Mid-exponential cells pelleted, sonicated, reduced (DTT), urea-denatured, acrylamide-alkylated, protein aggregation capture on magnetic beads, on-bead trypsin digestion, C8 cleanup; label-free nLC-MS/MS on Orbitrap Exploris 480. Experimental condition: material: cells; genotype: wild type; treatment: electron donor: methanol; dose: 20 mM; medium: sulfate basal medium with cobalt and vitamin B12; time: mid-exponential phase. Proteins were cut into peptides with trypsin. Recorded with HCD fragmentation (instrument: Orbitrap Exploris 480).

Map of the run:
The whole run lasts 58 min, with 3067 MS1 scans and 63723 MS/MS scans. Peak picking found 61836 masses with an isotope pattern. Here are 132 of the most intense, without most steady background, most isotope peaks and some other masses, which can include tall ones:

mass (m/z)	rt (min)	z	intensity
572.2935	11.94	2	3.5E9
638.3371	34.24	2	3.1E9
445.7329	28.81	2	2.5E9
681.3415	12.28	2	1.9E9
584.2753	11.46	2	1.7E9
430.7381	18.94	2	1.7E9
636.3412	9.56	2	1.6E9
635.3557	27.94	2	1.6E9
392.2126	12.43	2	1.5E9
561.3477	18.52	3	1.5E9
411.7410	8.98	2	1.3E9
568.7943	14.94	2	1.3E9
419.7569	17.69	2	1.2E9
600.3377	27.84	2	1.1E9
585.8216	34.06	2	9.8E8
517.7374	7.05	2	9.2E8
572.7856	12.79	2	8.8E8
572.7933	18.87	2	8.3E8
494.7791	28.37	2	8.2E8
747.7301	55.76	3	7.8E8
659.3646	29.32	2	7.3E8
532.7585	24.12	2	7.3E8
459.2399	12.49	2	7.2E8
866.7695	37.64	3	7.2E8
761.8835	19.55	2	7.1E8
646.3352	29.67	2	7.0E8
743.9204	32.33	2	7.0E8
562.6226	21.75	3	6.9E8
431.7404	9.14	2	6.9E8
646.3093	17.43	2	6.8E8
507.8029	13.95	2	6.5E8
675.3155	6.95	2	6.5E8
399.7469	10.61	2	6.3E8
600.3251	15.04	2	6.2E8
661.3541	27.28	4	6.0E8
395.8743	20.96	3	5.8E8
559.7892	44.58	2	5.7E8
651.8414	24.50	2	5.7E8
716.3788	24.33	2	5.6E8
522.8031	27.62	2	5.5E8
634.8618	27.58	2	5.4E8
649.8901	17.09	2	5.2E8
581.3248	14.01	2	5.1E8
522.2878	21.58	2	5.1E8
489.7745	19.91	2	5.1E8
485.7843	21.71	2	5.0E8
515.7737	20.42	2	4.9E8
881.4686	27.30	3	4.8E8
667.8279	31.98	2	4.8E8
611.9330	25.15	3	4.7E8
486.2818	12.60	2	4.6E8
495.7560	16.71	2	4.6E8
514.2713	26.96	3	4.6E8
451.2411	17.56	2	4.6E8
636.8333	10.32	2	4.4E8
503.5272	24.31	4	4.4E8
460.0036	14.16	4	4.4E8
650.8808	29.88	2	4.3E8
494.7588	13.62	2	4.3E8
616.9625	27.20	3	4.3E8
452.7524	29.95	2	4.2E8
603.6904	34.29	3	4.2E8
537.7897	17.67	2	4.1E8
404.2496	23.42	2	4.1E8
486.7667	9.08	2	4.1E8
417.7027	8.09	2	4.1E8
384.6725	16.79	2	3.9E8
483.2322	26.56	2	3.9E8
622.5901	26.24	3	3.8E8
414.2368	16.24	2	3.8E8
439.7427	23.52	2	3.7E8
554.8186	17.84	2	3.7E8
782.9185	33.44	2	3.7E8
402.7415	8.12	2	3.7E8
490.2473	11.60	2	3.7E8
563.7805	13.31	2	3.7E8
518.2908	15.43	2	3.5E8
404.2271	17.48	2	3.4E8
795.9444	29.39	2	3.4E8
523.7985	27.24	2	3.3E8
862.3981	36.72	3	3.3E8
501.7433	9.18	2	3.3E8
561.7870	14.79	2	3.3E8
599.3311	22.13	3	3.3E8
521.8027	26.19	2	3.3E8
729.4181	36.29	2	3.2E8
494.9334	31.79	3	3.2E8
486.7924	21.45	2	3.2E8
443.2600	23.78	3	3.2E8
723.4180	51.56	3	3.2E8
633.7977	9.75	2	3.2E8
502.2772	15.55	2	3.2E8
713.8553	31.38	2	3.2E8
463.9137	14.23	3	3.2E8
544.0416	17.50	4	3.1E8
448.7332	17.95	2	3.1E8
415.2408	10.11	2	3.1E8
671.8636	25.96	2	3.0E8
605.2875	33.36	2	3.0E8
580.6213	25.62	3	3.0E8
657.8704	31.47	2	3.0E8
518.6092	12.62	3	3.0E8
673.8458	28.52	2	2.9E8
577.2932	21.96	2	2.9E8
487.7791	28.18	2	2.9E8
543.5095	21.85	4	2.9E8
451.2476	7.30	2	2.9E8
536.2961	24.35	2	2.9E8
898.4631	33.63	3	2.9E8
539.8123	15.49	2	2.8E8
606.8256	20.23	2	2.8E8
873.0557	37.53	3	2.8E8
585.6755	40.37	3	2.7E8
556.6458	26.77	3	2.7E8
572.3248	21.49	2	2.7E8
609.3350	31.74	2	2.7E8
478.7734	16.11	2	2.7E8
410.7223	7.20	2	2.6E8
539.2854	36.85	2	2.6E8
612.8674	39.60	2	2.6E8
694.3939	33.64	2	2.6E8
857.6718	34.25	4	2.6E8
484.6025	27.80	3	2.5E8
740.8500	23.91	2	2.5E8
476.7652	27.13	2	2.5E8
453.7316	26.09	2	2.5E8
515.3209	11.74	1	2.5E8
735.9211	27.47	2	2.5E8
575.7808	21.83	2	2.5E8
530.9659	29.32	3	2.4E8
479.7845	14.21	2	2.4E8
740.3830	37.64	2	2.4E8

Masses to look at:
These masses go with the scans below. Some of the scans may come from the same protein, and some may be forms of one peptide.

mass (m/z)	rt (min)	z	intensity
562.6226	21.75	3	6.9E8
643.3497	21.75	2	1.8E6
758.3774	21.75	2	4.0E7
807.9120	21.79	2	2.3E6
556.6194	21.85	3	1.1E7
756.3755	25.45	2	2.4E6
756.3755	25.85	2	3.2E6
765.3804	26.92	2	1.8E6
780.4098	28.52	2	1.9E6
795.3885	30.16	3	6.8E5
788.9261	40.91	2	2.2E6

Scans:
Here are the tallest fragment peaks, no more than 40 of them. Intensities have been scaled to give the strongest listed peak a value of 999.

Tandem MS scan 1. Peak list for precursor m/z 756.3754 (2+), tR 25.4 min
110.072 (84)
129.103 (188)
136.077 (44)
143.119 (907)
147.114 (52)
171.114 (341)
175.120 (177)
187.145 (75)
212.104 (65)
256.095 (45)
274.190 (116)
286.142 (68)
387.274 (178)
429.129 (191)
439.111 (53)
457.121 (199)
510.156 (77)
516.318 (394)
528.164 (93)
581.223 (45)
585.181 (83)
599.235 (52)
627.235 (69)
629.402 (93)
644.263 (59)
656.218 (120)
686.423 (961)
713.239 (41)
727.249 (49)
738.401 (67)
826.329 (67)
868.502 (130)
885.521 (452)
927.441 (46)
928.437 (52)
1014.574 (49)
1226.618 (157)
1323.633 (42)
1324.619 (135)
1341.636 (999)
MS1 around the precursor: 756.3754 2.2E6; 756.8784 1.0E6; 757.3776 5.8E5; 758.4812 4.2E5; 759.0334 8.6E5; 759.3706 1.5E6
Matched peaks: {"143.119": "a2", "171.114": "b2", "175.120": "y1", "274.190": "y2", "286.142": "b3", "387.274": "y3", "457.121": "internal DD[Dehydrated]DE", "516.318": "y4", "599.235": "a6", "627.235": "b6", "629.402": "y5", "686.423": "y6", "826.329": "b8", "868.502": "y8-NH3", "885.521": "y8", "1014.574": "y9", "1226.618": "y11", "1323.633": "y12-H2O", "1324.619": "y12-NH3", "1341.636": "y12"}
Shortlist:
1) AVDD[Dehydrated]DEQAGIEIVR (45%)
2) AVDDD[Dehydrated]EQAGIEIVR (45%)
From: Chaperonin GroEL (groL, A0A4V0YRB5, Solidesulfovibrio carbinolicus)

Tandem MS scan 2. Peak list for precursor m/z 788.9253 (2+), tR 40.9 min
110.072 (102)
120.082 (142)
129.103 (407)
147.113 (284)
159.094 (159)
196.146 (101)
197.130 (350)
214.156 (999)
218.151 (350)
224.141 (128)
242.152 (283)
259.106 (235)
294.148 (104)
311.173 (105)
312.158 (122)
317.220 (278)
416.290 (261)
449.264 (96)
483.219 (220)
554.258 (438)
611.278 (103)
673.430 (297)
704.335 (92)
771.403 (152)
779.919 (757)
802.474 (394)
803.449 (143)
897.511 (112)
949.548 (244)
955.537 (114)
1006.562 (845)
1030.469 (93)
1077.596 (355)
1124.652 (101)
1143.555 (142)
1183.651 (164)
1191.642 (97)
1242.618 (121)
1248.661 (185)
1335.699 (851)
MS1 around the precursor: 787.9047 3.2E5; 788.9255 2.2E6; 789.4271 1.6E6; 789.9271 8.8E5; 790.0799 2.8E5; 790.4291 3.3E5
Matched peaks: {"120.082": "imm(F)", "129.103": "y1-H2O", "147.113": "y1", "214.156": "a2", "218.151": "y2", "224.141": "b2-H2O", "242.152": "b2", "259.106": "internal SGN", "311.173": "b3-H2O", "312.158": "b3-NH3", "317.220": "y3", "416.290": "y4", "483.219": "b5-NH3", "554.258": "b6-NH3", "611.278": "b7-NH3", "673.430": "y7", "779.919": "p-H2O^2", "802.474": "y8", "949.548": "y9", "1006.562": "y10", "1030.469": "b11-H2O", "1077.596": "y11", "1143.555": "b12-H2O", "1191.642": "y12", "1242.618": "b13-H2O", "1248.661": "y13", "1335.699": "y14"}
Shortlist:
1) QISGNAGFEGSIVVAK (99%)
From: Chaperonin GroEL (groL, A0A4V0YRB5, Solidesulfovibrio carbinolicus)

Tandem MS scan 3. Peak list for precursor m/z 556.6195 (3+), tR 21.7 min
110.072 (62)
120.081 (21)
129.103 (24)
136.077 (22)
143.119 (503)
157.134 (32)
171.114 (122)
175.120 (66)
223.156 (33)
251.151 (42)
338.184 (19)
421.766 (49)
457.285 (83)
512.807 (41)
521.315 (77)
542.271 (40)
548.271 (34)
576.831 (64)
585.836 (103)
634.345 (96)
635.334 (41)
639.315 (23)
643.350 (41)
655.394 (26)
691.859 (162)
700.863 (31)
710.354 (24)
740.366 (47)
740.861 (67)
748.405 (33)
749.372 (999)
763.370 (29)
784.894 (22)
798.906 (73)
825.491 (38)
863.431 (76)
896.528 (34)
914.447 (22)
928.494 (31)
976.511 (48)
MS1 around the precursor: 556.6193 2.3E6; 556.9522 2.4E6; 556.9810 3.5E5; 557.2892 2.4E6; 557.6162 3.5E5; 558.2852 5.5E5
Matched peaks: no assignments
Shortlist: unassigned

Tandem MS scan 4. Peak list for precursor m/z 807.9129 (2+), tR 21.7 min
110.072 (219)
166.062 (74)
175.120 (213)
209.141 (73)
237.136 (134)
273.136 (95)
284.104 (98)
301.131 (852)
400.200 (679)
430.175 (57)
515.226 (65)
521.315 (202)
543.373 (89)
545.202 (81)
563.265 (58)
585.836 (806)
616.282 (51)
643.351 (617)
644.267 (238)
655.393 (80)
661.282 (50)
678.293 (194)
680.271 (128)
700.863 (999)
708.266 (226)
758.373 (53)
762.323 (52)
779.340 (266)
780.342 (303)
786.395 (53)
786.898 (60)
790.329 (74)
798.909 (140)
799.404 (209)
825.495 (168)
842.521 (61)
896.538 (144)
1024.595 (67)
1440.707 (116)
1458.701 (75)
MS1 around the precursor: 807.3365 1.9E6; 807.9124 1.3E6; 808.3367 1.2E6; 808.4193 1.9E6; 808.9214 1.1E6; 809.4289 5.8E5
Matched peaks: {"175.120": "y1", "521.315": "y9^2", "543.373": "y4", "585.836": "y10^2", "643.351": "y11^2", "655.393": "y5-NH3", "700.863": "y12^2", "758.373": "y13^2", "798.909": "p-H2O^2", "799.404": "p-NH3^2", "825.495": "y7-NH3", "842.521": "y7", "896.538": "y8-NH3", "1024.595": "y9-NH3", "1440.707": "b13"}
Shortlist:
1) VDDDEQAGIEIVRR (99%)
From: Chaperonin GroEL (groL, A0A4V0YRB5, Solidesulfovibrio carbinolicus)

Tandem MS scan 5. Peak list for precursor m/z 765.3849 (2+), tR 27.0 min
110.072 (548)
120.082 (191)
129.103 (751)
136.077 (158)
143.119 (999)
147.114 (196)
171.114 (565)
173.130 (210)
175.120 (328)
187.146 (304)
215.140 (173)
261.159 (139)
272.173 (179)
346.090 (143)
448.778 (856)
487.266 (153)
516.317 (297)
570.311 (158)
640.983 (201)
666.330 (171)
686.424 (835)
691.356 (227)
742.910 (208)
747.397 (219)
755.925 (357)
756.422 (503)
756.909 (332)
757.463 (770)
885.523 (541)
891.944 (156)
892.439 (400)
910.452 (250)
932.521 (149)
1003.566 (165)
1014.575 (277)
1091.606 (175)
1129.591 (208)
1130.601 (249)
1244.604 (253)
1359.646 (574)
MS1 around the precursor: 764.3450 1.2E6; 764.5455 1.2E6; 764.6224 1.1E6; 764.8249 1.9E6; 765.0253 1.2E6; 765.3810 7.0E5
Matched peaks: {"143.119": "a2", "171.114": "b2", "175.120": "y1", "346.090": "internal DDD", "516.317": "y4", "686.424": "y6", "757.463": "y7", "885.523": "y8", "1129.591": "y10", "1130.601": "y10 iso1", "1359.646": "y12"}
Shortlist:
1) AVDDDEQAGIEIVR (99%)
From: Chaperonin GroEL (groL, A0A4V0YRB5, Solidesulfovibrio carbinolicus)

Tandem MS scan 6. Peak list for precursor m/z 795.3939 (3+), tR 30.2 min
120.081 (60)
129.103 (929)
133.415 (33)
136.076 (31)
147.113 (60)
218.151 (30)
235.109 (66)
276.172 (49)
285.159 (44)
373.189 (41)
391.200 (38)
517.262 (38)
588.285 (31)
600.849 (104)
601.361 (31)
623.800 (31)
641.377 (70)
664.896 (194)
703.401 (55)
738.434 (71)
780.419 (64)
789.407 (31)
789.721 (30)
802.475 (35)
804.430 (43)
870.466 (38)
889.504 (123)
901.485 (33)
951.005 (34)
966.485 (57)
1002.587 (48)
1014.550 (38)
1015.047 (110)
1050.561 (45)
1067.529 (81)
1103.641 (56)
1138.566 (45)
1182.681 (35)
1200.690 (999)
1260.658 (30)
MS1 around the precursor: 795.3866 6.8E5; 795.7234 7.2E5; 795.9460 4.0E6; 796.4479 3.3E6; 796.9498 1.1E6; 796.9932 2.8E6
Matched peaks: {"120.081": "imm(F)", "129.103": "y1-H2O", "136.076": "imm(Y)", "147.113": "y1", "588.285": "b11^2", "623.800": "b12^2", "780.419": "y6", "789.721": "p-NH3^3", "966.485": "y8", "1067.529": "y9", "1138.566": "y10"}
Shortlist:
1) VRD[Dehydrated]GKDGFGFNAATGEYEDLIK (20%)
2) VRDGKD[Dehydrated]GFGFNAATGEYEDLIK (20%)
From: Chaperonin GroEL (groL, A0A4V0YRB5, Solidesulfovibrio carbinolicus), if the peptide is right

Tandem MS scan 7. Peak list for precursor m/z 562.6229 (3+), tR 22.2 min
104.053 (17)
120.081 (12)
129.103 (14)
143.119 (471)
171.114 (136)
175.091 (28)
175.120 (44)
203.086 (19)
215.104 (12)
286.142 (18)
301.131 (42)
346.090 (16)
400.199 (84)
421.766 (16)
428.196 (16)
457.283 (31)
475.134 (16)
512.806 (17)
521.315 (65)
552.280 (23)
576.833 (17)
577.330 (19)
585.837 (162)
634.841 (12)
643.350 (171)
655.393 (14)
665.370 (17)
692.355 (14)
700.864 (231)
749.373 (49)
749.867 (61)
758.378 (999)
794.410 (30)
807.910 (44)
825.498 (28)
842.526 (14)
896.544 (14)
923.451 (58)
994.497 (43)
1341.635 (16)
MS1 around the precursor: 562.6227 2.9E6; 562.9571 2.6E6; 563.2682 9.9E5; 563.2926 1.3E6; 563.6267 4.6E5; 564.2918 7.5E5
Against scan 4, the neutral mass is about 71.04 Da heavier. Shared peaks include scan 4's y1, y7, y9^2, y10^2, y11^2, y12^2 and y13^2.
Matched peaks: {"143.119": "a2", "171.114": "b2", "175.120": "y1", "215.104": "internal VD", "286.142": "b3", "346.090": "internal DDD", "421.766": "y7^2", "457.283": "y8^2", "475.134": "internal DDDE", "512.806": "y9-NH3^2", "521.315": "y9^2", "576.833": "y10-H2O^2", "577.330": "y10-H2O^2 iso1", "585.837": "y10^2", "634.841": "y11-NH3^2", "643.350": "y11^2", "655.393": "y5-NH3", "692.355": "y12-NH3^2", "700.864": "y12^2", "749.373": "y13-H2O^2", "749.867": "y13-NH3^2", "758.378": "y13^2", "807.910": "y14^2", "825.498": "y7-NH3", "842.526": "y7", "896.544": "y8-NH3"}
Shortlist:
1) AVDDDEQAGIEIVRR (99%)
From: Chaperonin GroEL (groL, A0A4V0YRB5, Solidesulfovibrio carbinolicus)
Probable co-eluting peptide: MAEEIDYVR (2+), giving b2 203.086, y4 552.280, y5 665.370, y6 794.410, y7 923.451

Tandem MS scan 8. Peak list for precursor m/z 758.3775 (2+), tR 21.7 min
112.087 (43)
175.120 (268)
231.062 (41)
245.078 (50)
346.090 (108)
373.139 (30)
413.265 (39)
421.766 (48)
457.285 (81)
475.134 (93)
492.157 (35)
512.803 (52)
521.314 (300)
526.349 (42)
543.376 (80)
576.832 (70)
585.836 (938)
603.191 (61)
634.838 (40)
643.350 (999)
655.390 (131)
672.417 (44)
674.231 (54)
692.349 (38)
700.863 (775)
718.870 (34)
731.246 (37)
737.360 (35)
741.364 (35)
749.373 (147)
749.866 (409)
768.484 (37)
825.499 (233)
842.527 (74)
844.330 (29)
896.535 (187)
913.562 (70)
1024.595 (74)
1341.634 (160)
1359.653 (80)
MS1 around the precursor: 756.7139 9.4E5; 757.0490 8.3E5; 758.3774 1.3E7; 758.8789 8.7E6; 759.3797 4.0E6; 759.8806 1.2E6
Relative to scan 4, this peptide measures about 99.07 Da lighter. Recurring here: scan 4's y1, y4, y7, y9^2, y10^2, y11^2 and y12^2. Moved by the same mass: scan 4's b13 to 1341.634 (b12 here).
Matched peaks: {"112.087": "imm(R-NH3)", "175.120": "y1", "231.062": "b2", "245.078": "internal DE", "346.090": "b3", "373.139": "internal DEQ", "413.265": "y3-NH3", "421.766": "y7^2", "457.285": "y8^2", "475.134": "b4", "512.803": "y9-NH3^2", "521.314": "y9^2", "526.349": "y4-NH3", "543.376": "y4", "576.832": "y10-H2O^2", "585.836": "y10^2", "603.191": "b5", "634.838": "y11-NH3^2", "643.350": "y11^2", "655.390": "y5-NH3", "672.417": "y5", "674.231": "b6", "692.349": "y12-NH3^2", "700.863": "y12^2", "731.246": "b7", "749.373": "p-H2O^2", "749.866": "p-NH3^2", "825.499": "y7-NH3", "842.527": "y7", "844.330": "b8", "896.535": "y8-NH3", "913.562": "y8", "1024.595": "y9-NH3", "1341.634": "b12"}
Shortlist:
1) DDDEQAGIEIVRR (99%)
From: Chaperonin GroEL (groL, A0A4V0YRB5, Solidesulfovibrio carbinolicus)

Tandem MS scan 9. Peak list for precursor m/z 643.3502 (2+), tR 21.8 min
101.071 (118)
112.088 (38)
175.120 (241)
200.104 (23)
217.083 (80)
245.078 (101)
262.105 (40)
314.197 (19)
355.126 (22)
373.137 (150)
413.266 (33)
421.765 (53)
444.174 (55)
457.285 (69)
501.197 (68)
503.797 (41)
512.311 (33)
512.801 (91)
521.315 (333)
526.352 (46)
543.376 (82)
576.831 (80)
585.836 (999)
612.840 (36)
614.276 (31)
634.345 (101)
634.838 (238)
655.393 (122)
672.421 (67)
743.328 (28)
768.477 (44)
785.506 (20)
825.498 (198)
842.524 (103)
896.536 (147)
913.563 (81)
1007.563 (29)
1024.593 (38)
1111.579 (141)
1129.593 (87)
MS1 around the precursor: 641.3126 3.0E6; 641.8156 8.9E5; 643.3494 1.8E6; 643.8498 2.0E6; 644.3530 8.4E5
Against scan 8, the neutral mass is about 230.05 Da lighter. The two peak together, so the shorter may have broken off the longer in the ion source. Shared peaks include that scan's y4, y5, y7, y7^2, y8, y8^2, y9^2 and y10^2. Shifted by that mass: that scan's b4 to 245.078 (b2 here), b5 to 373.137 (b3 here), b6 to 444.174 (b4 here), b7 to 501.197 (b5 here), b8 to 614.276 (b6 here).
Matched peaks: {"101.071": "imm(Q)", "112.088": "imm(R-NH3)", "175.120": "y1", "200.104": "internal QA", "217.083": "a2", "245.078": "b2", "314.197": "y2-NH3", "355.126": "b3-H2O", "373.137": "b3", "413.266": "y3-NH3", "421.765": "y7^2", "444.174": "b4", "457.285": "y8^2", "501.197": "b5", "512.311": "y9-H2O^2", "512.801": "y9-NH3^2", "521.315": "y9^2", "526.352": "y4-NH3", "543.376": "y4", "576.831": "y10-H2O^2", "585.836": "y10^2", "614.276": "b6", "634.345": "p-H2O^2", "634.838": "p-NH3^2", "655.393": "y5-NH3", "672.421": "y5", "743.328": "b7", "768.477": "y6-NH3", "785.506": "y6", "825.498": "y7-NH3", "842.524": "y7", "896.536": "y8-NH3", "913.563": "y8", "1024.593": "y9-NH3", "1111.579": "b10"}
Shortlist:
1) DEQAGIEIVRR (99%)
From: Chaperonin GroEL (groL, A0A4V0YRB5, Solidesulfovibrio carbinolicus)

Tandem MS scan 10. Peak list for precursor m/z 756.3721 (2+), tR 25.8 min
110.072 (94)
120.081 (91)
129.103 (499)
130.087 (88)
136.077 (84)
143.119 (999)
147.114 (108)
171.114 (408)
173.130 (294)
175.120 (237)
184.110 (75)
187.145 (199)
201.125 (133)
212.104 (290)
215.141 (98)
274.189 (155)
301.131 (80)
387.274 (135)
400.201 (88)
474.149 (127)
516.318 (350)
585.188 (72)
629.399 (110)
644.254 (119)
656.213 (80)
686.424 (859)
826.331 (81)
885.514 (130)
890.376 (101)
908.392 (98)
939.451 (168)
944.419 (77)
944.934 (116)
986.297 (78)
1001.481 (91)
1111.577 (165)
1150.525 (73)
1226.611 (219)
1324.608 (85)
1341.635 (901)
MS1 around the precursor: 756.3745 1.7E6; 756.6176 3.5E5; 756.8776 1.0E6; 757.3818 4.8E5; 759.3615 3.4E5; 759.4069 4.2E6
Relative to scan 5, this peptide measures about 18.03 Da lighter. Recurring here: that scan's b2, y1, y4, y6 and y8. Moved by the same mass: that scan's y10 to 1111.577, y12 to 1341.635.
Matched peaks: {"143.119": "a2", "171.114": "b2", "175.120": "y1", "274.189": "y2", "387.274": "y3", "516.318": "y4", "629.399": "y5", "686.424": "y6", "826.331": "b8", "885.514": "y8", "1111.577": "y10", "1226.611": "y11", "1324.608": "y12-NH3", "1341.635": "y12"}
Shortlist:
1) AVDDD[Dehydrated]EQAGIEIVR (65%)
2) AVDDDE[Dehydrated]QAGIEIVR (25%)
From: Chaperonin GroEL (groL, A0A4V0YRB5, Solidesulfovibrio carbinolicus)

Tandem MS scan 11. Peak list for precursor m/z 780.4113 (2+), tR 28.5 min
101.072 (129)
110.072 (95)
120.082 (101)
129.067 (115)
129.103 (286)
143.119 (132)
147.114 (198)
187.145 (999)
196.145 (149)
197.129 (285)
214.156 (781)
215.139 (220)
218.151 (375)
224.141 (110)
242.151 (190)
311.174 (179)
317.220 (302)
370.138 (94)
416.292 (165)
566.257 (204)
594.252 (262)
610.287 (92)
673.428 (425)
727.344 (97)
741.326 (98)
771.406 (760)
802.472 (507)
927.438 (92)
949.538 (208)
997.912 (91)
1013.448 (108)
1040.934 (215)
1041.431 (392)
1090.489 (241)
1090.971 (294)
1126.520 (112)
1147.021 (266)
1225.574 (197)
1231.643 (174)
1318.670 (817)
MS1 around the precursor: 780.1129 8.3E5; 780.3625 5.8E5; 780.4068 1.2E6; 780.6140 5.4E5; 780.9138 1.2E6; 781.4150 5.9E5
Against scan 2, this peptide measures about 17.03 Da lighter. Shared peaks include scan 2's y1, y2, y3, y4, y7, y8 and y9.
Matched peaks: {"101.072": "imm(Q)", "120.082": "imm(F)", "129.067": "internal AG", "129.103": "y1-H2O", "147.114": "y1", "197.129": "a2", "218.151": "y2", "317.220": "y3", "416.292": "y4", "594.252": "b7-NH3", "673.428": "y7", "741.326": "b8-NH3", "771.406": "p-H2O^2", "802.472": "y8", "949.538": "y9", "1013.448": "b11-H2O", "1126.520": "b12-H2O", "1231.643": "y13-NH3", "1318.670": "y14-NH3"}
Shortlist:
1) [Gln->pyro-Glu]-QISGNAGFEGSIVVAK (90%)
From: Chaperonin GroEL (groL, A0A4V0YRB5, Solidesulfovibrio carbinolicus)

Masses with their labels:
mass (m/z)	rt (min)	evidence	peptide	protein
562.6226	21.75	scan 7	AVDDDEQAGIEIVRR	groL
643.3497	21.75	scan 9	DEQAGIEIVRR	groL
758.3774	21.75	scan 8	DDDEQAGIEIVRR	groL
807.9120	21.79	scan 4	VDDDEQAGIEIVRR	groL
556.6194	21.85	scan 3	unlabelled	-
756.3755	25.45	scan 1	AVDD[Dehydrated]DEQAGIEIVR (site uncertain)	groL
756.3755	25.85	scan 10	AVDDD[Dehydrated]EQAGIEIVR (site uncertain)	groL
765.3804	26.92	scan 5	AVDDDEQAGIEIVR	groL
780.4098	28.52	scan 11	[Gln->pyro-Glu]-QISGNAGFEGSIVVAK	groL
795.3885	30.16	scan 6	VRD[Dehydrated]GKDGFGFNAATGEYEDLIK (only a guess)	groL, if the peptide is right
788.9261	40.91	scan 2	QISGNAGFEGSIVVAK	groL

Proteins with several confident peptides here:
- Scans 1, 2, 4, 5, 7, 8, 9, 10 and 11: 6 peptides of Chaperonin GroEL (groL, A0A4V0YRB5, Solidesulfovibrio carbinolicus). These scans cover residues 431-445 and 453-468 of its 546 residues. Scan 6 may belong here too.